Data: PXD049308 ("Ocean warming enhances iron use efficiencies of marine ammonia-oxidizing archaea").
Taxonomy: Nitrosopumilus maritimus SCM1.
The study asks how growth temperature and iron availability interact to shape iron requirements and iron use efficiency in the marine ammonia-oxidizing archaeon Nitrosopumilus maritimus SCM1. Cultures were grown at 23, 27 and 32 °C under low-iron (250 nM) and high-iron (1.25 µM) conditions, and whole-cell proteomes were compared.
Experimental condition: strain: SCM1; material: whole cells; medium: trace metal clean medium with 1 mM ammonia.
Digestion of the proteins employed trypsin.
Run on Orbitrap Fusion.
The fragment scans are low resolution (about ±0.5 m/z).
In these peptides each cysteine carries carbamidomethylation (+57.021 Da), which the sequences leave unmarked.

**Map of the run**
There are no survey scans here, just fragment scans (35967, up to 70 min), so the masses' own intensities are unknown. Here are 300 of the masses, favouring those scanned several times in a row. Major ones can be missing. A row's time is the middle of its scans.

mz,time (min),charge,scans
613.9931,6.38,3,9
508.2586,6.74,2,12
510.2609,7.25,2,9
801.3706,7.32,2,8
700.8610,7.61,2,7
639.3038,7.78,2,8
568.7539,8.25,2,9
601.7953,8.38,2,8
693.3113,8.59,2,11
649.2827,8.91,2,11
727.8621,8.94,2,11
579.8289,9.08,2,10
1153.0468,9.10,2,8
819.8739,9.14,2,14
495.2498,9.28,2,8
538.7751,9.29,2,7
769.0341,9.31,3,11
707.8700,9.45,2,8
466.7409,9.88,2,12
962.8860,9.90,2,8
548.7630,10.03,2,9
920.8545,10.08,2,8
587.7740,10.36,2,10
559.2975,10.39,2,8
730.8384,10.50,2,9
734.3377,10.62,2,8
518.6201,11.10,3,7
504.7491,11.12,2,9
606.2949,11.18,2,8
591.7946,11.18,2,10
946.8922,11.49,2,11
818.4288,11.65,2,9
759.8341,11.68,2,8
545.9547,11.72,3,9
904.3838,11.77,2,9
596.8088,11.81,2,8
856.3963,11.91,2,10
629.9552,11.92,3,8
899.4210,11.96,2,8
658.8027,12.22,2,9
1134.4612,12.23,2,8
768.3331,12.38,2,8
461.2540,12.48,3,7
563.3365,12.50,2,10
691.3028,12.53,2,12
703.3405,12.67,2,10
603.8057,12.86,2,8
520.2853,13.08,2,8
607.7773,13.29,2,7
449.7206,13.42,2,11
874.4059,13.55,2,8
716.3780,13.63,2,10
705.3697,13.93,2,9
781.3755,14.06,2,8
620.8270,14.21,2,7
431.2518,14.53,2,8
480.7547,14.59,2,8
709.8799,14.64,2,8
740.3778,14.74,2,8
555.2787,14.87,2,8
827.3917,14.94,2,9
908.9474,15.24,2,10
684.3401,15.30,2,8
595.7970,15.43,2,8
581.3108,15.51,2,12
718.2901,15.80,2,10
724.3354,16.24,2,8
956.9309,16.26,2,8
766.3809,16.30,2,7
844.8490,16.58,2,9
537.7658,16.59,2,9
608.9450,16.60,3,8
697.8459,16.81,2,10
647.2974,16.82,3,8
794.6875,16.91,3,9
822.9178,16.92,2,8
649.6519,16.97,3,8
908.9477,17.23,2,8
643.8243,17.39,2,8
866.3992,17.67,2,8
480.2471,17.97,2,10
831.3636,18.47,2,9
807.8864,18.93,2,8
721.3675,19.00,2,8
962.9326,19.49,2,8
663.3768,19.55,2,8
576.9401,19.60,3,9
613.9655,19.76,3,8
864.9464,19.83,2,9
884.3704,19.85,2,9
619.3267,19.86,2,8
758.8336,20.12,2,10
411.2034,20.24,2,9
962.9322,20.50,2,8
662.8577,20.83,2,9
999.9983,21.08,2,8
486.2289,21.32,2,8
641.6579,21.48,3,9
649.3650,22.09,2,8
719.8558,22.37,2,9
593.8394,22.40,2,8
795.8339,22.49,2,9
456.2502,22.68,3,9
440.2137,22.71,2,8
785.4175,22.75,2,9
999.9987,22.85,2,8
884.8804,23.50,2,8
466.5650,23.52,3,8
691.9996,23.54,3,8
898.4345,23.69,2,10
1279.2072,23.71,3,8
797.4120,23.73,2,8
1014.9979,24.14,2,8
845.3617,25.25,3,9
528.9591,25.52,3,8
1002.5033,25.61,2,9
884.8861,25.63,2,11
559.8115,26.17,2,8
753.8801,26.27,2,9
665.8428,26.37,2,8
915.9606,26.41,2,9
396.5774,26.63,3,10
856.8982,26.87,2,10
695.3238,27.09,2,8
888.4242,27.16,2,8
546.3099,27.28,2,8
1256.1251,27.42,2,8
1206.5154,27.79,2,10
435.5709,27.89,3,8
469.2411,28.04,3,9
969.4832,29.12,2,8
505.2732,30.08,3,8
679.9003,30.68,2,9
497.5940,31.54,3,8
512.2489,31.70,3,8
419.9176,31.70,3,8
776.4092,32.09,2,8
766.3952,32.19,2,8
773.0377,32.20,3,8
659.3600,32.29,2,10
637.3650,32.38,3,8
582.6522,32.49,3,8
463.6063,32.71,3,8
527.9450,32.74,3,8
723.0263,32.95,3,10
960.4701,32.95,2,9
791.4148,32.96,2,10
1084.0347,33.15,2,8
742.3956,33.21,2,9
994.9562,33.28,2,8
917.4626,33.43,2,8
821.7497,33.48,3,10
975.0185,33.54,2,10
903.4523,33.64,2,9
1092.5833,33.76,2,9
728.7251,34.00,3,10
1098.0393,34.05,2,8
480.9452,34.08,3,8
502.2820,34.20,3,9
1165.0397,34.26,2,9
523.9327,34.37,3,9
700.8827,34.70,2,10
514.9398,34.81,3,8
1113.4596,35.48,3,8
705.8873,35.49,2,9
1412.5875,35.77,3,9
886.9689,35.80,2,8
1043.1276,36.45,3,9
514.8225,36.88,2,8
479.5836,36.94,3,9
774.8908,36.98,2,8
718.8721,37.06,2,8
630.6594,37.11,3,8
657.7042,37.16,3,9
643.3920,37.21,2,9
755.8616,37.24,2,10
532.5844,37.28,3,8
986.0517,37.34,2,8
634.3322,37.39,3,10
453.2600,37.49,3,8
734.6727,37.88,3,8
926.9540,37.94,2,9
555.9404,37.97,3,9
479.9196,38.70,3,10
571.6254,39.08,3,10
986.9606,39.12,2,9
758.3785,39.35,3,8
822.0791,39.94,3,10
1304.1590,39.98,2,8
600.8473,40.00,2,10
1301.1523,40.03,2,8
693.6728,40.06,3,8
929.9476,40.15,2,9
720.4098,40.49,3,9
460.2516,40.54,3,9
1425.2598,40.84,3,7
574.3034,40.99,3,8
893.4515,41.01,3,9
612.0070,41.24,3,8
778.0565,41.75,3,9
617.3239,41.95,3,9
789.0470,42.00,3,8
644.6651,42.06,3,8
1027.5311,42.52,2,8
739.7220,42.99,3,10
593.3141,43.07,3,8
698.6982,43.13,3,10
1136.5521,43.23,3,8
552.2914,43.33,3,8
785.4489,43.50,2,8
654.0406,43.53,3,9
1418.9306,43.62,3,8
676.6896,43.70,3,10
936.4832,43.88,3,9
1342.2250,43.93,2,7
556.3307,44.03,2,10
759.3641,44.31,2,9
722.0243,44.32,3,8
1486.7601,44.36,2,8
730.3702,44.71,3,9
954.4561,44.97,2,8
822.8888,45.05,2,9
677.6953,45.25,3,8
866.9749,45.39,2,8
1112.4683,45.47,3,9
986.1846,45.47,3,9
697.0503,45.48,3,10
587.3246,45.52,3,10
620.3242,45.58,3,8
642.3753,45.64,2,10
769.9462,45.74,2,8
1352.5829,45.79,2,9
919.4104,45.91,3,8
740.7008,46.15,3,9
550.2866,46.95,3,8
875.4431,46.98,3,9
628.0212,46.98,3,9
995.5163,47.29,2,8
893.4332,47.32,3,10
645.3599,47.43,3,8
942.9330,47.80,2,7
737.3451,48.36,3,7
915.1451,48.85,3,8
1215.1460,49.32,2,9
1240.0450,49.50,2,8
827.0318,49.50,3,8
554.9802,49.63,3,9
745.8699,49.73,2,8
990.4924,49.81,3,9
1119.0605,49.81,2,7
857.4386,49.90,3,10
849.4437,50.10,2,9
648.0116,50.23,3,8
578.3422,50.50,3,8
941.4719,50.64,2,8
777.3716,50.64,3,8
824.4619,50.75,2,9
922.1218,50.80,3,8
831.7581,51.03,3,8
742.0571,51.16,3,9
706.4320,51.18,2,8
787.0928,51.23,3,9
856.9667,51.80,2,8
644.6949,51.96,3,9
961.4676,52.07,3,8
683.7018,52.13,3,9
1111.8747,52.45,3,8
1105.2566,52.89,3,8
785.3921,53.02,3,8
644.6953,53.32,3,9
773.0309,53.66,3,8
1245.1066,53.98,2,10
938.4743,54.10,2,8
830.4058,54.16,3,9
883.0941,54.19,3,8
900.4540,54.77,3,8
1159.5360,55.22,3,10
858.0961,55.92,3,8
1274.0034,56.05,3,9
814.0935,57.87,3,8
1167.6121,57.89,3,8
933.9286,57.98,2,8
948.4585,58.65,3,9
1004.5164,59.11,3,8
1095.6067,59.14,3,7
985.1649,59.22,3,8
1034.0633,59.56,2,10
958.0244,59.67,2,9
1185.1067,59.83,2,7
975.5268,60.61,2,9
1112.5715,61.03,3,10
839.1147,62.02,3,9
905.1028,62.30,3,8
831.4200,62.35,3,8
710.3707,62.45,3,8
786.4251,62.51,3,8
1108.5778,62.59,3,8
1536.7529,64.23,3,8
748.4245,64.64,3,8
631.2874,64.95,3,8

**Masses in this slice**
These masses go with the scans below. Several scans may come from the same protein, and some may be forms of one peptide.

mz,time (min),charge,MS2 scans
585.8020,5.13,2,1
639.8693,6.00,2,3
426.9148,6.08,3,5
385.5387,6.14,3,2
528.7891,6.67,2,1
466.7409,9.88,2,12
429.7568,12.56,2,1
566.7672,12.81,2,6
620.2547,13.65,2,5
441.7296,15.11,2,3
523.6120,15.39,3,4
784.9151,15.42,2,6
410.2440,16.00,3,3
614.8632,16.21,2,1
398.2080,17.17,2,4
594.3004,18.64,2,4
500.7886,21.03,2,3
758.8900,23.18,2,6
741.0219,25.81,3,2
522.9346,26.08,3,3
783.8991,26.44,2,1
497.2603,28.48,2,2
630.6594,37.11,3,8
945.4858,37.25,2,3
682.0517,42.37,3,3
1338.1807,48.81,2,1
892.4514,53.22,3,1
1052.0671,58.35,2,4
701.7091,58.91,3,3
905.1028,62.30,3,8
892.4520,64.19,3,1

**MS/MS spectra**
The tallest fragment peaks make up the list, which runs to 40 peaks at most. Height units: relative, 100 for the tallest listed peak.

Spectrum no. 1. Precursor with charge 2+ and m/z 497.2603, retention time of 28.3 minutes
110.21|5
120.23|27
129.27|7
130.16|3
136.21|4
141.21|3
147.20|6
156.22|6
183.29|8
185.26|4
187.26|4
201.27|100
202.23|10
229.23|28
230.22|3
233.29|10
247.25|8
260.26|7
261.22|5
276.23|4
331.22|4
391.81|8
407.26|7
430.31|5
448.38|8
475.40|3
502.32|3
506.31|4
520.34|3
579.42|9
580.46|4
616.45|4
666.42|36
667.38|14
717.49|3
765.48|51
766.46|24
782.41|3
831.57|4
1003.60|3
Proposed sequence: DIVSMGMIK
Match probability: 0.99
Alternatives: n/a
Assignments: 201.27 [a2]; 765.48 [y7]; 666.42 [y6]; 229.23 [b2]; 766.46 [y7 isotope]; 667.38 [y6 isotope]; 579.42 [y5]; 448.38 [y4]; 260.26 [y2]; 129.27 [y1-H2O]; 147.20 [y1]; 430.31 [y4-H2O]; 580.46 [y5 isotope]

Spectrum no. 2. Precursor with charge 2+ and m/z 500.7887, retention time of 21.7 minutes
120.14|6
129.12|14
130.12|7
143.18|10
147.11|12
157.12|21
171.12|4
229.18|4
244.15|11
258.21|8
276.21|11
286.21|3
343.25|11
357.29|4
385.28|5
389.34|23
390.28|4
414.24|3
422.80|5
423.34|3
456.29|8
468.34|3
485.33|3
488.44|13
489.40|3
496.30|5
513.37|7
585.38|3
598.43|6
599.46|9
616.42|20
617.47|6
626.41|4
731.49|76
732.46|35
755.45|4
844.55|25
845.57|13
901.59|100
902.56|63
Proposed sequence: VGIDQVLEK
Match probability: 0.99
Alternatives: n/a
Assignments: 901.59 [y8]; 731.49 [y6]; 902.56 [y8 isotope]; 732.46 [y6 isotope]; 844.55 [y7]; 389.34 [y3]; 157.12 [b2]; 616.42 [y5]; 129.12 [a2 or y1-H2O]; 845.57 [y7 isotope]; 488.44 [y4]; 147.11 [y1]; 276.21 [y2]; 599.46 [y5-NH3]; 258.21 [y2-H2O]; 513.37 [b5]; 617.47 [y5 isotope]; 598.43 [y5-H2O]; 385.28 [b4]; 496.30 [b5-NH3]; 422.80 [y7++]; 390.28 [y3 isotope]; 485.33 [a5]; 489.40 [y4 isotope]

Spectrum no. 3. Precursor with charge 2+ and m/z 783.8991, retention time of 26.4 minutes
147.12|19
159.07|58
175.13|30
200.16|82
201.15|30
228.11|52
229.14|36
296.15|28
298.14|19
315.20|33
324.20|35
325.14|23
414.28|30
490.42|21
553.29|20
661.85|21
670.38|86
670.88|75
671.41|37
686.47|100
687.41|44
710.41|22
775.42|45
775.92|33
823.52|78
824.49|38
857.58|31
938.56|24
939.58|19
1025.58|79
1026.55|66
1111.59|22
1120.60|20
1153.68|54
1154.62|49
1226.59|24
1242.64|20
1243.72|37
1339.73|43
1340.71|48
Proposed sequence: NIWQSDHPVAMIR
Match probability: 0.99
Alternatives: n/a
Assignments: 686.47 [y6]; 670.38 [y11++]; 200.16 [a2]; 1025.58 [y9]; 823.52 [y7]; 1026.55 [y9 isotope]; 159.07 [immonium W]; 1153.68 [y10]; 228.11 [b2]; 1154.62 [y10 isotope]; 687.41 [y6 isotope]; 1339.73 [y11]; 824.49 [y7 isotope]; 175.13 [y1]; 414.28 [b3]; 938.56 [y8]; 490.42 [y4]; 1120.60 [a10]; 939.58 [y8 isotope]

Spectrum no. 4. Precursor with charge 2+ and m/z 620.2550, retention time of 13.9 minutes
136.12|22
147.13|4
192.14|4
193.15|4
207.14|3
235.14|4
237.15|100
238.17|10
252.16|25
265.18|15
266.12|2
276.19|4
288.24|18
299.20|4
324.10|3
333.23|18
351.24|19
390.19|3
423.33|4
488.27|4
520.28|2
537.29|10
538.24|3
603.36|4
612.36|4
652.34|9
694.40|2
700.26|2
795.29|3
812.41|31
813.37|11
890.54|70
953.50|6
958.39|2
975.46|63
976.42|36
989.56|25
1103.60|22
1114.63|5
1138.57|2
Proposed sequence: TYYCDNFEK
Match probability: 0.99
Alternatives: n/a
Assignments: 237.15 [a2]; 975.46 [y7]; 976.42 [y7 isotope]; 812.41 [y6]; 136.12 [immonium Y]; 265.18 [b2]; 813.37 [y6 isotope]; 537.29 [y4]; 652.34 [y5]; 423.33 [y3]; 488.27 [y7++]; 147.13 [y1]; 276.19 [y2]; 538.24 [y4 isotope]; 795.29 [y6-NH3]; 958.39 [y7-NH3]; 520.28 [y4-NH3]; 1138.57 [y8]

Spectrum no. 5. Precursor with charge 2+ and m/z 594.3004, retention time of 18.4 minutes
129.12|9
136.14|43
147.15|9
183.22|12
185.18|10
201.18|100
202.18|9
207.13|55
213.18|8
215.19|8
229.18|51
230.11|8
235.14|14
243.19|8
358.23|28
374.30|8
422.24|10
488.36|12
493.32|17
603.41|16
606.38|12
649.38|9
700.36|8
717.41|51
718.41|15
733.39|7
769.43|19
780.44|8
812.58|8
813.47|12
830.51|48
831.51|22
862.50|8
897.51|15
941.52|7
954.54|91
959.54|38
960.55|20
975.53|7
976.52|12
Proposed sequence: DLELNDNNLK
Match probability: 0.99
Alternatives: n/a
Assignments: 201.18 [a2]; 229.18 [b2]; 717.41 [y6]; 830.51 [y7]; 959.54 [y8]; 358.23 [b3]; 831.51 [y7 isotope]; 960.55 [y8 isotope]; 603.41 [y5]; 718.41 [y6 isotope]; 813.47 [y7-NH3]; 488.36 [y4]; 129.12 [y1-H2O]; 147.15 [y1]; 812.58 [y7-H2O]; 243.19 [y2-NH3]; 374.30 [y3]; 941.52 [y8-H2O]

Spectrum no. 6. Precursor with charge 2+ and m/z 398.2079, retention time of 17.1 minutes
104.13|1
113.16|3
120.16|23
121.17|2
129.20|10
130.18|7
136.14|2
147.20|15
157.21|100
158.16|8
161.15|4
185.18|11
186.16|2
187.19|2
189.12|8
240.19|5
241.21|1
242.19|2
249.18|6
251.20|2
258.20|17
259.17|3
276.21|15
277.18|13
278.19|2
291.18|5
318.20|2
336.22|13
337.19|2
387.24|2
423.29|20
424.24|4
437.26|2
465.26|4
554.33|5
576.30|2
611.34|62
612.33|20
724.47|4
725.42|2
Proposed sequence: AIGMFEK
Match probability: 0.99
Alternatives: n/a
Assignments: 157.21 [a2]; 611.34 [y5]; 120.16 [immonium F]; 423.29 [y3]; 612.33 [y5 isotope]; 258.20 [y2-H2O]; 276.21 [y2]; 147.20 [y1]; 185.18 [b2]; 129.20 [y1-H2O]; 554.33 [y4]; 724.47 [y6]; 424.24 [y3 isotope]; 242.19 [b3]; 725.42 [y6 isotope]; 104.13 [immonium M]

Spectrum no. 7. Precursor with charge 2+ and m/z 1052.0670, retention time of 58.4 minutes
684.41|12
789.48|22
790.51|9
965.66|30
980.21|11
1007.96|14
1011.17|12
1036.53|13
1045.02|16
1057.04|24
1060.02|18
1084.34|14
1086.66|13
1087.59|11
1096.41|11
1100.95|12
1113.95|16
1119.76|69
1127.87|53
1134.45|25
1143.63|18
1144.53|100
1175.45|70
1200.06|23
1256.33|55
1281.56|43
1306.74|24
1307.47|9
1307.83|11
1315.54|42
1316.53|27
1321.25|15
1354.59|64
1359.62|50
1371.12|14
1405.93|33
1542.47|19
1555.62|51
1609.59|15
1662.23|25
Proposed sequence: VGLLDADIYGPSIPLMLGMK
Match probability: 0.90
Alternatives: n/a
Assignments: 1306.74 [y12]; 789.48 [y7]; 1143.63 [y11]; 1086.66 [y10]; 684.41 [b7]; 1087.59 [y10 isotope]; 790.51 [y7 isotope]

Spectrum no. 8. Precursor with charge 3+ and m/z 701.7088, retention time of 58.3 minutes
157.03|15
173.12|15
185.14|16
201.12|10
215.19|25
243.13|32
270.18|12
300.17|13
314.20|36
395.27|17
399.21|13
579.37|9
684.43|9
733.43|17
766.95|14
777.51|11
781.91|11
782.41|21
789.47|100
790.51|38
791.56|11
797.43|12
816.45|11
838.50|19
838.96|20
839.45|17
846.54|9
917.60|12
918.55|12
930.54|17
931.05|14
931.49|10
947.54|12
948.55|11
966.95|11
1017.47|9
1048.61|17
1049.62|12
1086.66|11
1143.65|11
The same neutral mass as scan 7, in a different charge state and at about the same time. Recurring here: scan 7's b7, y7, y10 and y11.
Proposed sequence: VGLLDADIYGPSIPLMLGMK
Match probability: 0.90
Alternatives: n/a
Assignments: 789.47 [y7]; 790.51 [y7 isotope]; 395.27 [y7++]; 157.03 [b2]; 917.60 [y17++]; 797.43 [b8]; 270.18 [b3]; 1143.65 [y11]; 1086.66 [y10]; 1017.47 [b10]; 684.43 [b7]; 579.37 [y5]

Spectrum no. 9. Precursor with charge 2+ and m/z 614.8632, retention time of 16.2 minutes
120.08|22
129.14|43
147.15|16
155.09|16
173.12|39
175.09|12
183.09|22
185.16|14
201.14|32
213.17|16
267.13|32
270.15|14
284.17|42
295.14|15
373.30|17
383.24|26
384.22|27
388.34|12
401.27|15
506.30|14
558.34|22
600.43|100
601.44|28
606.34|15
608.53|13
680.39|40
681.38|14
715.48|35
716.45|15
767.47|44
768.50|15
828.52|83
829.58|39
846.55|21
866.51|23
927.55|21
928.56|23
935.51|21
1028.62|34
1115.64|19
Proposed sequence: LSTVIDPDLKK
Match probability: 0.99
Alternatives: n/a
Assignments: 600.43 [y5]; 828.52 [y7]; 129.14 [y1-H2O]; 284.17 [b3-H2O]; 173.12 [a2]; 829.58 [y7 isotope]; 715.48 [y6]; 1028.62 [y9]; 201.14 [b2]; 601.44 [y5 isotope]; 384.22 [b4-NH3]; 383.24 [b4-H2O]; 183.09 [b2-H2O]; 558.34 [y10++]; 927.55 [y8]; 1115.64 [y10]; 373.30 [a4]; 147.15 [y1]; 716.45 [y6 isotope]; 401.27 [b4]; 388.34 [y3]

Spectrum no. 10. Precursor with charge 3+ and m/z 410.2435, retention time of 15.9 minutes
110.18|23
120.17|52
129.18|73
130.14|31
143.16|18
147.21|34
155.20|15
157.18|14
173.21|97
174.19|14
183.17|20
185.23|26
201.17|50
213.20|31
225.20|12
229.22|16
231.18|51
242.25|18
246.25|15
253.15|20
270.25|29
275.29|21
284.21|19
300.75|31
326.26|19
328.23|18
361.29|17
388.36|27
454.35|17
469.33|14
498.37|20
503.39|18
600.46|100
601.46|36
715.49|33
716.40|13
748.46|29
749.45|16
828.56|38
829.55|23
Same neutral mass as scan 9, in a different charge state and at about the same time. The peaks in common include scan 9's b2, y1, y3, y5, y6 and y7.
Proposed sequence: LSTVIDPDLKK
Match probability: 0.99
Alternatives: n/a
Assignments: 600.46 [y5]; 173.21 [a2]; 129.18 [y1-H2O]; 201.17 [b2]; 828.56 [y7]; 601.46 [y5 isotope]; 147.21 [y1]; 715.49 [y6]; 300.75 [y5++]; 388.36 [y3]; 829.55 [y7 isotope]; 275.29 [y2]; 183.17 [b2-H2O]; 284.21 [b3-H2O]; 503.39 [y4]; 716.40 [y6 isotope]

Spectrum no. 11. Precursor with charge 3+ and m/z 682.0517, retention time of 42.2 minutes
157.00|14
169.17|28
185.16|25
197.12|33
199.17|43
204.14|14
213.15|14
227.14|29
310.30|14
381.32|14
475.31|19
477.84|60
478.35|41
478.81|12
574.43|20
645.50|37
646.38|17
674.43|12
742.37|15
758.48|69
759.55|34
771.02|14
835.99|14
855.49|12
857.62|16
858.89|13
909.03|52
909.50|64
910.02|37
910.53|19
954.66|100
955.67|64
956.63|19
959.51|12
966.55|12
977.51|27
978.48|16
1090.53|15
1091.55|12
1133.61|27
Proposed sequence: LVSEAEQYGIPVLAVTAVGK
Match probability: 0.90
Alternatives: n/a
Assignments: 954.66 [y10]; 758.48 [y8]; 955.67 [y10 isotope]; 477.84 [y10++]; 645.50 [y7]; 759.55 [y8 isotope]; 977.51 [b9]; 185.16 [a2]; 574.43 [y6]; 475.31 [y5]; 646.38 [y7 isotope]; 978.48 [b9 isotope]; 857.62 [y9]; 1090.53 [b10]; 204.14 [y2]; 835.99 [b16++]; 213.15 [b2]; 1091.55 [b10 isotope]; 959.51 [b9-H2O]

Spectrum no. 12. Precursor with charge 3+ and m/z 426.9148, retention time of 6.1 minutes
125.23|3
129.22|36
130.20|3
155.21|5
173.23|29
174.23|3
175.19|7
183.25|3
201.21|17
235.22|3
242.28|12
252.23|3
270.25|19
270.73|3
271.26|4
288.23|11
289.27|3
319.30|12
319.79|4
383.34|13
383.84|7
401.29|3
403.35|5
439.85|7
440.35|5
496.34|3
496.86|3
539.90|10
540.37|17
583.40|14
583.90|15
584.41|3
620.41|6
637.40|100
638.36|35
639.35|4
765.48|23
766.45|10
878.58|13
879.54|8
Proposed sequence: LSSIIKPHNNR
Match probability: 0.99
Alternatives: n/a
Assignments: 637.40 [y5]; 638.36 [y5 isotope]; 173.23 [a2]; 765.48 [y6]; 270.25 [b3-H2O]; 540.37 [y4]; 201.21 [b2]; 583.40 [y10++]; 383.34 [y6++ or b4-H2O]; 878.58 [y7]; 319.30 [y5++]; 288.23 [b3]; 539.90 [y9++]; 766.45 [y6 isotope]; 879.54 [y7 isotope]; 439.85 [y7++]; 175.19 [y1]; 620.41 [y5-NH3]; 403.35 [y3]; 270.73 [y4++]; 183.25 [b2-H2O]; 401.29 [b4]

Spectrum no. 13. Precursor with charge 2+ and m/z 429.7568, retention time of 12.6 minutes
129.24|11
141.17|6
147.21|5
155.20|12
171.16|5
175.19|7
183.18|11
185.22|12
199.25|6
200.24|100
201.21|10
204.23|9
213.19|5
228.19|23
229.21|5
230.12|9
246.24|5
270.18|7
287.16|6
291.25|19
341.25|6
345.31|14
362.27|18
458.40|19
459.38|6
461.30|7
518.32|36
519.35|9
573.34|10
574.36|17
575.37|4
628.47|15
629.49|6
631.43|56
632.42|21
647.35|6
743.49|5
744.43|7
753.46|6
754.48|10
Proposed sequence: NIIGVASGK
Match probability: 0.99
Alternatives: n/a
Assignments: 200.24 [a2]; 631.43 [y7]; 518.32 [y6]; 228.19 [b2]; 632.42 [y7 isotope]; 291.25 [y3]; 362.27 [y4]; 345.31 [y4-NH3]; 129.24 [y1-H2O]; 519.35 [y6 isotope]; 204.23 [y2]; 744.43 [y8]; 461.30 [y5]; 341.25 [b3]; 147.21 [y1]

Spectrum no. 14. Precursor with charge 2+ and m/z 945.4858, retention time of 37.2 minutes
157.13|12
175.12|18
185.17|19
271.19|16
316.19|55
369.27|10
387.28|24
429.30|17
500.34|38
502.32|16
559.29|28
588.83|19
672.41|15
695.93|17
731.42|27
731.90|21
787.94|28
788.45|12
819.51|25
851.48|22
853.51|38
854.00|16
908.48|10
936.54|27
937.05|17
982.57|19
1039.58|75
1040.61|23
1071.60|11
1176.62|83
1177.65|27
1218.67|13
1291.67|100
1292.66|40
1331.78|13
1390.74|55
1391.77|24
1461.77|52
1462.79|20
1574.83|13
Proposed sequence: ALMLAVDHGYFLGPTER
Match probability: 0.99
Alternatives: n/a
Assignments: 1291.67 [y11]; 1176.62 [y10]; 1039.58 [y9]; 316.19 [b3]; 1390.74 [y12]; 1461.77 [y13]; 1292.66 [y11 isotope]; 853.51 [y15++]; 500.34 [b5]; 559.29 [y5]; 787.94 [y14++]; 936.54 [prec-H2O++]; 1177.65 [y10 isotope]; 731.42 [y13++]; 819.51 [y7]; 387.28 [y3-H2O]; 1391.77 [y12 isotope]; 1040.61 [y9 isotope]; 851.48 [b8]; 1462.79 [y13 isotope]; 982.57 [y8]; 185.17 [b2]; 588.83 [y10++]; 175.12 [y1]; 429.30 [b4]; 695.93 [y12++]; 502.32 [y4]; 672.41 [y6]; 1218.67 [b11]; 1574.83 [y14]; 1331.78 [b12]; 157.13 [a2 or y1-H2O]; 1071.60 [b10]; 908.48 [b9]

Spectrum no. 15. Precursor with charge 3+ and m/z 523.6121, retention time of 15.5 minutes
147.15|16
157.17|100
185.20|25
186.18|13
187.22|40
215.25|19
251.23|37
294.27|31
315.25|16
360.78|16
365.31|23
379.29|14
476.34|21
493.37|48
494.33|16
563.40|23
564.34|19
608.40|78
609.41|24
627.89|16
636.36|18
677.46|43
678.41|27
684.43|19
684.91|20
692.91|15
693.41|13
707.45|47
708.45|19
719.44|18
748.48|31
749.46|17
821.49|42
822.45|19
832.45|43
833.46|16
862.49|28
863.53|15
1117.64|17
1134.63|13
Proposed sequence: AIIHQNANVDQAFK
Match probability: 0.99
Alternatives: n/a
Assignments: 157.17 [a2]; 608.40 [y5]; 493.37 [y4]; 707.45 [y6]; 677.46 [b6]; 821.49 [y7]; 294.27 [y2]; 748.48 [b7]; 862.49 [b8]; 185.20 [b2]; 609.41 [y5 isotope]; 365.31 [y3]; 563.40 [b5]; 476.34 [y4-NH3]; 822.45 [y7 isotope]; 708.45 [y6 isotope]; 636.36 [y11++]; 1117.64 [y10-NH3]; 147.15 [y1]; 494.33 [y4 isotope]; 863.53 [b8 isotope]; 692.91 [y12++]; 1134.63 [y10]

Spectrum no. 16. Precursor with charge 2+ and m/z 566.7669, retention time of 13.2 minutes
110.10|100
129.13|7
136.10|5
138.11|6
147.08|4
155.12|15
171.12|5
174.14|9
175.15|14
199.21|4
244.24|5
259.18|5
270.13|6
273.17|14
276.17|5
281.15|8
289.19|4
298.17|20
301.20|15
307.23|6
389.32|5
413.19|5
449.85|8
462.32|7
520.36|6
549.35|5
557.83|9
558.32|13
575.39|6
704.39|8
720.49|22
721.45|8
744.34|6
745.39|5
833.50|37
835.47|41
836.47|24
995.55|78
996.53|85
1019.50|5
Proposed sequence: HCDSLMLTR
Match probability: 0.99
Alternatives: n/a
Assignments: 995.55 [y8]; 835.47 [y7]; 836.47 [y7 isotope]; 720.49 [y6]; 298.17 [b2]; 175.15 [y1]; 557.83 [prec-H2O++]; 721.45 [y6 isotope]; 281.15 [b2-NH3]; 520.36 [y4]; 270.13 [a2]; 744.34 [b6]; 307.23 [b5++]; 389.32 [y3]; 276.17 [y2]; 259.18 [y2-NH3]; 413.19 [b3]

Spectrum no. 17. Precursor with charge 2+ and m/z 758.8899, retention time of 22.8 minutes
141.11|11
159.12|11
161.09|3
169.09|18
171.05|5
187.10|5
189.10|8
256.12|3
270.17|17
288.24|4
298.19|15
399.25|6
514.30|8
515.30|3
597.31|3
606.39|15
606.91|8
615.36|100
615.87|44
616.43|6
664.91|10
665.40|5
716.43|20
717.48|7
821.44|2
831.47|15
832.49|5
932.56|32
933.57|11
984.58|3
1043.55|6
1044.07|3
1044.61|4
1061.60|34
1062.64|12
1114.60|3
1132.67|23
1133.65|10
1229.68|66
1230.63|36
Proposed sequence: TSVPAETDTPMVLR
Match probability: 0.99
Alternatives: n/a
Assignments: 615.36 [y5]; 1229.68 [y11]; 1230.63 [y11 isotope]; 1061.60 [y9]; 932.56 [y8]; 1132.67 [y10]; 716.43 [y6]; 270.17 [b3-H2O]; 606.39 [y11-H2O++]; 831.47 [y7]; 1062.64 [y9 isotope]; 933.57 [y8 isotope]; 664.91 [y12++]; 1133.65 [y10 isotope]; 189.10 [b2]; 717.48 [y6 isotope]; 1043.55 [y9-H2O]; 171.05 [b2-H2O]; 832.49 [y7 isotope]; 1114.60 [y10-H2O]; 161.09 [a2]

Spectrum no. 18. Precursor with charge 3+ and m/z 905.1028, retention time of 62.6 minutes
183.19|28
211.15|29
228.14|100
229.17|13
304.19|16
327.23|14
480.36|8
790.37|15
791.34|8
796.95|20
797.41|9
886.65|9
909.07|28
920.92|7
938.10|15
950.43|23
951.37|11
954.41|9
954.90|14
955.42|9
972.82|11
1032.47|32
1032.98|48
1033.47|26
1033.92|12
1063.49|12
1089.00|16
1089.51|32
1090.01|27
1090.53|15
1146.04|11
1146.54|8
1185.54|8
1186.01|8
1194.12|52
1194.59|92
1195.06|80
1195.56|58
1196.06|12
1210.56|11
Proposed sequence: LNVPIIGVVENMSHFICPNCDER
Match probability: 0.90
Alternatives: n/a
Assignments: 228.14 [b2]; 1194.12 [y20++]; 1032.47 [y17++]; 211.15 [b2-NH3]; 950.43 [y7]; 304.19 [y2]; 1089.00 [y18++]; 790.37 [y6]; 327.23 [b3]; 1063.49 [y8]; 951.37 [y7 isotope]; 1210.56 [y9]; 954.41 [y15++]; 791.34 [y6 isotope]

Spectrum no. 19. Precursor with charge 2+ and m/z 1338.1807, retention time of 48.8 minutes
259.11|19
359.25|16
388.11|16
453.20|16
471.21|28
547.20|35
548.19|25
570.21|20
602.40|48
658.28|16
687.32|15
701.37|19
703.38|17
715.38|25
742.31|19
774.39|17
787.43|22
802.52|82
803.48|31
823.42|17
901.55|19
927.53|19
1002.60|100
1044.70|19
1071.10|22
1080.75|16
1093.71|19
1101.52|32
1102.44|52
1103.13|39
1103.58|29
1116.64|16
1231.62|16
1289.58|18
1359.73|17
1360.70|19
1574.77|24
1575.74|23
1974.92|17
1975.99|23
Proposed sequence: VSGGSSIIGDDLSQEDITVSIQDAIR
Match probability: 0.90
Alternatives: n/a
Assignments: 1002.60 [y9]; 802.52 [y7]; 602.40 [y5]; 1101.52 [b12]; 803.48 [y7 isotope]; 715.38 [y6]; 1574.77 [y14]; 1575.74 [y14 isotope]; 1975.99 [y18 isotope]; 570.21 [b7-H2O]; 1044.70 [y19++]; 901.55 [y8]; 701.37 [b8]; 1359.73 [y12]; 1974.92 [y18]; 388.11 [b5]; 359.25 [y3]

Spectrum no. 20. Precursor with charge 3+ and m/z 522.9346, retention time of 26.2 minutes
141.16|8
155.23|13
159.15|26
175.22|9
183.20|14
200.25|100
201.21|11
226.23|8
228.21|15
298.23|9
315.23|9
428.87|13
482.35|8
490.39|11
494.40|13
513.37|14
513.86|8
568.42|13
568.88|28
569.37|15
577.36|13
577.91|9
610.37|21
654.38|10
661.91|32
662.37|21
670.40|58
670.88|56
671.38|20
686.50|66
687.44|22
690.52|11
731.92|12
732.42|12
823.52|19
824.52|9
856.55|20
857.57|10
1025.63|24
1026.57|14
Same neutral mass as scan 3, in a different charge state and at about the same time. The peaks in common include that scan's b2, y1, y4, y6, y7, y9 and y11++.
Proposed sequence: NIWQSDHPVAMIR
Match probability: 0.99
Alternatives: n/a
Assignments: 200.25 [a2]; 686.50 [y6]; 670.40 [y11++]; 159.15 [immonium W]; 1025.63 [y9]; 687.44 [y6 isotope]; 823.52 [y7]; 228.21 [b2]; 1026.57 [y9 isotope]; 513.37 [y9++]; 577.36 [y10++]; 568.42 [y10-H2O++]; 490.39 [y4]; 175.22 [y1]; 824.52 [y7 isotope]

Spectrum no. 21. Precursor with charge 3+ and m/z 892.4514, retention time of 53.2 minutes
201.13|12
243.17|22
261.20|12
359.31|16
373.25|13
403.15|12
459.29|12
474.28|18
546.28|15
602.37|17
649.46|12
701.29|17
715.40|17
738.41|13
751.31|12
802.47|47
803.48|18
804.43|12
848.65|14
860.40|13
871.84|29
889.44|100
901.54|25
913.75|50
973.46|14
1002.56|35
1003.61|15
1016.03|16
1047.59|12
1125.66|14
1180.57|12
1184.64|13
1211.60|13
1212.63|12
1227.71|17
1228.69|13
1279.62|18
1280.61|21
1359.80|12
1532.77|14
Same neutral mass as scan 19, in a different charge state, but 4 min later. Recurring here: that scan's b8, y3, y5, y6, y7, y8, y9 and y12.
Proposed sequence: VSGGSSIIGDDLSQEDITVSIQDAIR
Match probability: 0.90
Alternatives: n/a
Assignments: 802.47 [y7]; 1002.56 [y9]; 901.54 [y8]; 803.48 [y7 isotope]; 474.28 [y4]; 1279.62 [y25-H2O++]; 602.37 [y5]; 701.29 [b8]; 715.40 [y6]; 359.31 [y3]; 1003.61 [y9 isotope]; 1359.80 [y12]

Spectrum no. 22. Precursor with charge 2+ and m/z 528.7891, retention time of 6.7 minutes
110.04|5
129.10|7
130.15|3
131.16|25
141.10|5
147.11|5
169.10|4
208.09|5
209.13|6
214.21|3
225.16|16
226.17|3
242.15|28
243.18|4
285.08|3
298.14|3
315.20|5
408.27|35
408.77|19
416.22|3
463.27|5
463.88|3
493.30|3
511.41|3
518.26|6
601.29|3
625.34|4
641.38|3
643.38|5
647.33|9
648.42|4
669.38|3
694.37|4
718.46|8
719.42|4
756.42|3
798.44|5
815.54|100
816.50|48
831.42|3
Proposed sequence: LQPAESNGLK
Match probability: 0.99
Alternatives: n/a
Assignments: 815.54 [y8]; 816.50 [y8 isotope]; 408.27 [y8++]; 242.15 [b2]; 225.16 [b2-NH3]; 647.33 [y6]; 718.46 [y7]; 129.10 [y1-H2O]; 518.26 [y5]; 798.44 [y8-NH3]; 147.11 [y1]; 648.42 [y6 isotope]; 719.42 [y7 isotope]; 214.21 [a2]

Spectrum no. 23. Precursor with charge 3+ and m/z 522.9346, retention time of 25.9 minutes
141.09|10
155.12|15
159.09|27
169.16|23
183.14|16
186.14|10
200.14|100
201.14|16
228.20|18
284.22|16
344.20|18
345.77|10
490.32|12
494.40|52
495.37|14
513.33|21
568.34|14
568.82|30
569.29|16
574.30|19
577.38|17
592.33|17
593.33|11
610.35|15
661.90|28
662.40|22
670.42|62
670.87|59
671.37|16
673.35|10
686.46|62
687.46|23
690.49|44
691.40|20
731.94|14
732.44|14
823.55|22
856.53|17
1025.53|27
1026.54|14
Same precursor as scan 20 and at about the same time. The peaks in common include that scan's b2, y4, y6, y7, y9, y9++, y10++ and y11++.
Proposed sequence: NIWQSDHPVAMIR
Match probability: 0.99
Alternatives: n/a
Assignments: 200.14 [a2]; 670.42 [y11++]; 686.46 [y6]; 1025.53 [y9]; 159.09 [immonium W]; 687.46 [y6 isotope]; 823.55 [y7]; 513.33 [y9++]; 344.20 [y6++]; 228.20 [b2]; 577.38 [y10++]; 1026.54 [y9 isotope]; 490.32 [y4]

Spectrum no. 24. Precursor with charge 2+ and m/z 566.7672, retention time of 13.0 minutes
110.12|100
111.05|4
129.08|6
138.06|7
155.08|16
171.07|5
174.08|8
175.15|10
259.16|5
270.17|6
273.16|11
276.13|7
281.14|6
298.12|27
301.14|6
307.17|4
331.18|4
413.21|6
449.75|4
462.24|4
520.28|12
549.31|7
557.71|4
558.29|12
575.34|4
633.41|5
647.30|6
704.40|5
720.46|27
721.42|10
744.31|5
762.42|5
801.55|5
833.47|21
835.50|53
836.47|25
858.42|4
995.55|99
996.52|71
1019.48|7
The same precursor as scan 16 and at about the same time. Recurring here: scan 16's b5++, b6, y1, y2, y4, y6, y7 and y8.
Proposed sequence: HCDSLMLTR
Match probability: 0.99
Alternatives: n/a
Assignments: 995.55 [y8]; 996.52 [y8 isotope]; 835.50 [y7]; 720.46 [y6]; 298.12 [b2]; 836.47 [y7 isotope]; 520.28 [y4]; 175.15 [y1]; 721.42 [y6 isotope]; 276.13 [y2]; 413.21 [b3]; 270.17 [a2]; 281.14 [b2-NH3]; 744.31 [b6]; 259.16 [y2-NH3]; 633.41 [y5]; 557.71 [prec-H2O++]; 307.17 [b5++]

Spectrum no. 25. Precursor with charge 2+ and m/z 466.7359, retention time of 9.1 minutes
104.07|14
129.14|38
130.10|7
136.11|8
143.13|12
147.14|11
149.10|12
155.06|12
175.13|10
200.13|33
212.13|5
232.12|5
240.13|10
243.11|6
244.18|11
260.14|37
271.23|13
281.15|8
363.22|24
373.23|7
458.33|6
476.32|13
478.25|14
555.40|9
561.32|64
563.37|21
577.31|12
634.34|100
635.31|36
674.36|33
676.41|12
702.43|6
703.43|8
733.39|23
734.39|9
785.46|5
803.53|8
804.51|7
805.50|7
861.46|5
Proposed sequence: AGAVGVDMGR
Match probability: 0.99
Alternatives: n/a
Assignments: 634.34 [y6]; 129.14 [b2]; 635.31 [y6 isotope]; 200.13 [b3]; 363.22 [y3]; 733.39 [y7]; 478.25 [y4]; 104.07 [immonium M]; 271.23 [a4]; 577.31 [y5]; 175.13 [y1]; 734.39 [y7 isotope]; 281.15 [b4-H2O]; 861.46 [y9]; 232.12 [y2]

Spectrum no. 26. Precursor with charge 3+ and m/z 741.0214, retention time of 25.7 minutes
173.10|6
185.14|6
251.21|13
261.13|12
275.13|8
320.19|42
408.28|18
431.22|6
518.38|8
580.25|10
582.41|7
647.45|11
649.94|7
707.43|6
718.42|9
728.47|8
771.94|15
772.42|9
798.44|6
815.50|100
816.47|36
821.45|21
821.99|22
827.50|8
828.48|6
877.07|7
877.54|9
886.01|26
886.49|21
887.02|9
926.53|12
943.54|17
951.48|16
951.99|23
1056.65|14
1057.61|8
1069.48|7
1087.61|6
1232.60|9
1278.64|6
Compared with scan 22, this peptide measures about 1164.48 Da heavier. Shared peaks include scan 22's y5, y6, y7, y8 and y8++.
Proposed sequence: DGFMEVEDNKLQPAESNGLK
Match probability: 0.99
Alternatives: n/a
Assignments: 815.50 [y8]; 320.19 [b3]; 816.47 [y8 isotope]; 886.01 [y16++]; 821.45 [y15++]; 408.28 [y8++]; 943.54 [y9]; 951.48 [y17++]; 771.94 [y14++]; 1056.65 [y10]; 926.53 [y9-NH3]; 647.45 [y6]; 580.25 [b5]; 718.42 [y7]; 518.38 [y5]; 1057.61 [y10 isotope]; 877.07 [y16-H2O++]; 649.94 [y12++]; 431.22 [y4]; 173.10 [b2]; 1278.64 [b11]; 798.44 [y8-NH3]; 707.43 [y13++]

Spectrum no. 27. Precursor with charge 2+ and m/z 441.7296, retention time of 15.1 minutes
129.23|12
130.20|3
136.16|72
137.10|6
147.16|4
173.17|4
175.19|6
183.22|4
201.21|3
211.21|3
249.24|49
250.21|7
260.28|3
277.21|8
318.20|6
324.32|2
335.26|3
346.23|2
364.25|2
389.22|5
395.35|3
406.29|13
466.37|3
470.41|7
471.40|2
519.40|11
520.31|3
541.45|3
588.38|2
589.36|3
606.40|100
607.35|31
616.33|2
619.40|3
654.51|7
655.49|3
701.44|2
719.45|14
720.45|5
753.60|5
Proposed sequence: YLSLACR
Match probability: 0.99
Alternatives: n/a
Assignments: 606.40 [y5]; 249.24 [a2]; 607.35 [y5 isotope]; 719.45 [y6]; 406.29 [y3]; 519.40 [y4]; 277.21 [b2]; 175.19 [y1]; 318.20 [y2-NH3]; 389.22 [y3-NH3]; 720.45 [y6 isotope]; 335.26 [y2]; 520.31 [y4 isotope]; 589.36 [y5-NH3]; 346.23 [b3-H2O]; 588.38 [y5-H2O]; 364.25 [b3]; 701.44 [y6-H2O]

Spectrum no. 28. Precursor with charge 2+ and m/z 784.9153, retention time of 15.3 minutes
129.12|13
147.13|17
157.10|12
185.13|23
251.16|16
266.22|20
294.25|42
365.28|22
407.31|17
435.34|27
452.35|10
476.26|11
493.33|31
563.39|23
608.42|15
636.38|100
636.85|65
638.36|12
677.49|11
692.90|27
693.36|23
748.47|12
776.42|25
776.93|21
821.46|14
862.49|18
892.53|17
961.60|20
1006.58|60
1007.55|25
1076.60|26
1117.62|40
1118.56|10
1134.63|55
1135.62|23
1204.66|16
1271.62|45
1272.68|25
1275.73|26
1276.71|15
Same neutral mass as scan 15, in a different charge state and at about the same time. Recurring here: that scan's y2, y3, y4, y5, y7, y10, y11++ and y12++.
Proposed sequence: AIIHQNANVDQAFK
Match probability: 0.99
Alternatives: n/a
Assignments: 636.38 [y11++]; 1006.58 [y9]; 1134.63 [y10]; 1271.62 [y11]; 294.25 [y2]; 1117.62 [y10-NH3]; 493.33 [y4]; 692.90 [y12++]; 435.34 [b4]; 1076.60 [b10]; 1275.73 [b12]; 1272.68 [y11 isotope]; 1007.55 [y9 isotope]; 563.39 [b5]; 1135.62 [y10 isotope]; 185.13 [b2]; 365.28 [y3]; 961.60 [b9]; 862.49 [b8]; 147.13 [y1]; 892.53 [y8]; 407.31 [a4]; 1204.66 [b11]; 1276.71 [b12 isotope]; 608.42 [y5]; 821.46 [y7]; 129.12 [y1-H2O]; 157.10 [a2]; 638.36 [b12++]; 748.47 [b7]; 677.49 [b6]; 476.26 [y4-NH3]; 1118.56 [y10-NH3 isotope]

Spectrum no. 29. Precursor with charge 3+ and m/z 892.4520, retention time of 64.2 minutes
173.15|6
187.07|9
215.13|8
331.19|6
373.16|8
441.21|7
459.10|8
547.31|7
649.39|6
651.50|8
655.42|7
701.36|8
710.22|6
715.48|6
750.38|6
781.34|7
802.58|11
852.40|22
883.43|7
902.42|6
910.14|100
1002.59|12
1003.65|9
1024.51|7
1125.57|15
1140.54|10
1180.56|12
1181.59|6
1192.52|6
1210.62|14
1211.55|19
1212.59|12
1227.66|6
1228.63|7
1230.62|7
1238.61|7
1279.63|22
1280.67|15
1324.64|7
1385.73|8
Same precursor as scan 21, but 11 min later. The peaks in common include scan 21's b8, y6, y7 and y9.
Proposed sequence: VSGGSSIIGDDLSQEDITVSIQDAIR
Match probability: 0.90
Alternatives: n/a
Assignments: 1279.63 [y25-H2O++]; 1002.59 [y9]; 802.58 [y7]; 187.07 [b2]; 1003.65 [y9 isotope]; 701.36 [b8]; 1230.62 [y11]; 883.43 [y8-H2O]; 781.34 [b16++]; 902.42 [y16++]; 715.48 [y6]

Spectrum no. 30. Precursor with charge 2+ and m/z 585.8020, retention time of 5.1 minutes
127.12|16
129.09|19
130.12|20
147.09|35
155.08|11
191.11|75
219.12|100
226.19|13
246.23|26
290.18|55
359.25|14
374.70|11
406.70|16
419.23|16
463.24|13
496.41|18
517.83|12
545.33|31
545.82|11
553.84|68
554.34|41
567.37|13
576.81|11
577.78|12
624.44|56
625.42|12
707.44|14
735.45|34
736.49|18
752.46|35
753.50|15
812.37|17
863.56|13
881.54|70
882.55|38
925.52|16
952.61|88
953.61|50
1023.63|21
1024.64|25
Proposed sequence: M(ox)AAEQGAHIVK
Match probability: 0.99
Alternatives: n/a
Assignments: 219.12 [b2]; 952.61 [y9]; 191.11 [a2]; 881.54 [y8]; 624.44 [y6]; 290.18 [b3]; 953.61 [y9 isotope]; 882.55 [y8 isotope]; 147.09 [y1]; 752.46 [y7]; 735.45 [y7-NH3]; 246.23 [y2]; 1024.64 [b10]; 1023.63 [y10]; 130.12 [y1-NH3]; 129.09 [y1-H2O]; 736.49 [y7-NH3 isotope]; 496.41 [y4]; 812.37 [b8]; 406.70 [b8++]; 925.52 [b9]; 419.23 [b4]; 753.50 [y7 isotope]; 359.25 [y3]; 567.37 [y5]; 463.24 [b9++]; 863.56 [y8-H2O]; 625.42 [y6 isotope]; 576.81 [prec-H2O++]

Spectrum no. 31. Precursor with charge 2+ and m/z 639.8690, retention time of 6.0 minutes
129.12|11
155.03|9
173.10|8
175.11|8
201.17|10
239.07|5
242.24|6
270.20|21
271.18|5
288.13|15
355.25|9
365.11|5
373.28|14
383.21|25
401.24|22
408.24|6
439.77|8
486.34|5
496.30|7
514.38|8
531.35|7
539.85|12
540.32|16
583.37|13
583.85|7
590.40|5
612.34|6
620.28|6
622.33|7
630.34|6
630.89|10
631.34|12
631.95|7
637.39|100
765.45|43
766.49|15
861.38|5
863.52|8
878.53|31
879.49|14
The same neutral mass as scan 12, at another charge and at about the same time. The peaks in common include scan 12's y1, y4, y5, y6, y7, y7++, y9++ and y10++.
Proposed sequence: LSSIIKPHNNR
Match probability: 0.99
Alternatives: n/a
Assignments: 637.39 [y5]; 765.45 [y6]; 878.53 [y7]; 383.21 [b4-H2O or y6++]; 401.24 [b4]; 270.20 [b3-H2O]; 540.32 [y4]; 766.49 [y6 isotope]; 288.13 [b3]; 879.49 [y7 isotope]; 373.28 [a4]; 583.37 [y10++]; 539.85 [y9++]; 201.17 [b2]; 630.89 [prec-H2O++]; 175.11 [y1]; 514.38 [b5]; 173.10 [a2]; 439.77 [y7++]; 620.28 [y5-NH3]; 486.34 [a5]

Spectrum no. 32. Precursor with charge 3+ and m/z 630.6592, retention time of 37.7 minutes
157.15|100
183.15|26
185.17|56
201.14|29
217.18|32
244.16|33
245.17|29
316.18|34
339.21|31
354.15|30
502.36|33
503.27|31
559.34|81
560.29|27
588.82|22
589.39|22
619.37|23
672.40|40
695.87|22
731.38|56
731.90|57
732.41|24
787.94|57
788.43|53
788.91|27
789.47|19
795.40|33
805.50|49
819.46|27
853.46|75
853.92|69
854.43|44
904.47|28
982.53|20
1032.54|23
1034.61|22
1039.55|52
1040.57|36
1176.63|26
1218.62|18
The same neutral mass as scan 14, in a different charge state and at about the same time. The peaks in common include that scan's y8, y9, y10, y10++, y12++, y13++, y14++ and y15++.
Proposed sequence: ALMLAVDHGYFLGPTER
Match probability: 0.99
Alternatives: n/a
Assignments: 157.15 [a2 or y1-H2O]; 559.34 [y5]; 853.46 [y15++]; 787.94 [y14++]; 185.17 [b2]; 731.38 [y13++]; 1039.55 [y9]; 672.40 [y6]; 1040.57 [y9 isotope]; 316.18 [b3]; 502.36 [y4]; 819.46 [y7]; 560.29 [y5 isotope]; 1176.63 [y10]; 588.82 [y10++]; 695.87 [y12++]; 982.53 [y8]; 1218.62 [b11]

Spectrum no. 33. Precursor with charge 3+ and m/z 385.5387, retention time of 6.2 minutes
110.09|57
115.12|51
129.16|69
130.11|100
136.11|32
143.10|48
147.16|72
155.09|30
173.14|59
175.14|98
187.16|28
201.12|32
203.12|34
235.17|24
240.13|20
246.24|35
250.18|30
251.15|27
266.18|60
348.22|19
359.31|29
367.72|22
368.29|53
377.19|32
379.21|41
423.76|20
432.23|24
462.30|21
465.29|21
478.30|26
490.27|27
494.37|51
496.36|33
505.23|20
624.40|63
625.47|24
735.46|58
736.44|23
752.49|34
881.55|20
Relative to scan 30, the neutral mass is about 16.00 Da lighter. Shared peaks include scan 30's y1, y2, y3, y4, y6, y7 and y8. Shifted by that mass: that scan's b2 to 203.12.
Proposed sequence: MAAEQGAHIVK
Match probability: 0.99
Alternatives: n/a
Assignments: 175.14 [a2]; 147.16 [y1]; 129.16 [y1-H2O]; 624.40 [y6]; 266.18 [b5++]; 110.09 [immonium H]; 246.24 [y2]; 752.49 [y7]; 203.12 [b2]; 496.36 [y4]; 377.19 [y7++]; 359.31 [y3]; 478.30 [y4-H2O]; 625.47 [y6 isotope]; 505.23 [b10++]; 881.55 [y8]

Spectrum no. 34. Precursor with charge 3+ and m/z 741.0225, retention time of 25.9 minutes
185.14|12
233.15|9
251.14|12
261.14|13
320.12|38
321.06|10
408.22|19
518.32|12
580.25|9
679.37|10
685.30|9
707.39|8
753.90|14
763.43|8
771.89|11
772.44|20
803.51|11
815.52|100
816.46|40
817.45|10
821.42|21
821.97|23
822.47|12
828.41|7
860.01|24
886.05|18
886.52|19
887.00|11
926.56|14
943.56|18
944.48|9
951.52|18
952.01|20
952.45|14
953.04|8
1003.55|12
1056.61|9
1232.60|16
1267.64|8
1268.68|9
The same precursor as scan 26 and at about the same time. Recurring here: that scan's y8++, y9, y10, y13++, y14++, y15++, y16++ and y17++.
Proposed sequence: DGFMEVEDNKLQPAESNGLK
Match probability: 0.99
Alternatives: n/a
Assignments: 815.52 [y8]; 816.46 [y8 isotope]; 320.12 [b3]; 821.42 [y15++]; 408.22 [y8++]; 951.52 [y17++]; 943.56 [y9]; 886.05 [y16++]; 926.56 [y9-NH3]; 518.32 [y5]; 771.89 [y14++]; 679.37 [b6]; 944.48 [y9 isotope]; 580.25 [b5]; 1056.61 [y10]; 707.39 [y13++]

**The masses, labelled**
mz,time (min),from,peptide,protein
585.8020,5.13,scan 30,M(ox)AAEQGAHIVK,Fructose-bisphosphate aldolase (A9A4J6)
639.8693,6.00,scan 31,LSSIIKPHNNR,Fructose-bisphosphate aldolase (A9A4J6)
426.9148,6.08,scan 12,LSSIIKPHNNR,Fructose-bisphosphate aldolase (A9A4J6)
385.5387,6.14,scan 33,MAAEQGAHIVK,Fructose-bisphosphate aldolase (A9A4J6)
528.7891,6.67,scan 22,LQPAESNGLK,Iron-sulfur cluster carrier protein (A9A1F1)
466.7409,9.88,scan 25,AGAVGVDMGR,Fructose-bisphosphate aldolase (A9A4J6)
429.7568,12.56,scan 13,NIIGVASGK,Iron-sulfur cluster carrier protein (A9A1F1)
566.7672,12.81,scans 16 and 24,HCDSLMLTR,Fructose-bisphosphate aldolase (A9A4J6)
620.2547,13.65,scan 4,TYYCDNFEK,Fructose-bisphosphate aldolase (A9A4J6)
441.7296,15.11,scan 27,YLSLACR,Fructose-bisphosphate aldolase (A9A4J6)
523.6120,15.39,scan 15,AIIHQNANVDQAFK,Fructose-bisphosphate aldolase (A9A4J6)
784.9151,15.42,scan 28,AIIHQNANVDQAFK,Fructose-bisphosphate aldolase (A9A4J6)
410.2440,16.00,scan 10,LSTVIDPDLKK,Iron-sulfur cluster carrier protein (A9A1F1)
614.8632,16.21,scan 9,LSTVIDPDLKK,Iron-sulfur cluster carrier protein (A9A1F1)
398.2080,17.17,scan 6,AIGMFEK,Iron-sulfur cluster carrier protein (A9A1F1)
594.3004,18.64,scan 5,DLELNDNNLK,Iron-sulfur cluster carrier protein (A9A1F1)
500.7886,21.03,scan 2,VGIDQVLEK,Iron-sulfur cluster carrier protein (A9A1F1)
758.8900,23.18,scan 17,TSVPAETDTPMVLR,Fructose-bisphosphate aldolase (A9A4J6)
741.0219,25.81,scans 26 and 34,DGFMEVEDNKLQPAESNGLK,Iron-sulfur cluster carrier protein (A9A1F1)
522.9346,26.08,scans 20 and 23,NIWQSDHPVAMIR,Fructose-bisphosphate aldolase (A9A4J6)
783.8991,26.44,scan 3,NIWQSDHPVAMIR,Fructose-bisphosphate aldolase (A9A4J6)
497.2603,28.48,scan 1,DIVSMGMIK,Iron-sulfur cluster carrier protein (A9A1F1)
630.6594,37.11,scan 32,ALMLAVDHGYFLGPTER,Fructose-bisphosphate aldolase (A9A4J6)
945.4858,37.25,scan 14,ALMLAVDHGYFLGPTER,Fructose-bisphosphate aldolase (A9A4J6)
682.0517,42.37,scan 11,LVSEAEQYGIPVLAVTAVGK,Fructose-bisphosphate aldolase (A9A4J6)
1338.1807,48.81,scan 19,VSGGSSIIGDDLSQEDITVSIQDAIR,Fructose-bisphosphate aldolase (A9A4J6)
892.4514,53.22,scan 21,VSGGSSIIGDDLSQEDITVSIQDAIR,Fructose-bisphosphate aldolase (A9A4J6)
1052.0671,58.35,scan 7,VGLLDADIYGPSIPLMLGMK,Iron-sulfur cluster carrier protein (A9A1F1)
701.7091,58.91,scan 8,VGLLDADIYGPSIPLMLGMK,Iron-sulfur cluster carrier protein (A9A1F1)
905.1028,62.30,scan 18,LNVPIIGVVENMSHFICPNCDER,Iron-sulfur cluster carrier protein (A9A1F1)
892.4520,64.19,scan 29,VSGGSSIIGDDLSQEDITVSIQDAIR,Fructose-bisphosphate aldolase (A9A4J6)

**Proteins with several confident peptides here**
- Scans 1, 2, 5, 6, 7, 8, 9, 10, 13, 18, 22, 26 and 34: 10 peptides of Iron-sulfur cluster carrier protein (Nmar_1234, A9A1F1). These scans cover residues 2-40, 98-106, 129-168 and 250-279 of its 370 residues.
- Scans 3, 4, 11, 12, 14, 15, 16, 17, 19, 20, 21, 23, 24, 25, 27, 28, 29, 30, 31, 32 and 33: 12 peptides of Fructose-bisphosphate aldolase (Nmar_1078, A9A4J6). These scans cover residues 9-36, 50-58, 63-102, 129-148, 156-182, 214-236 and 240-253 of its 331 residues.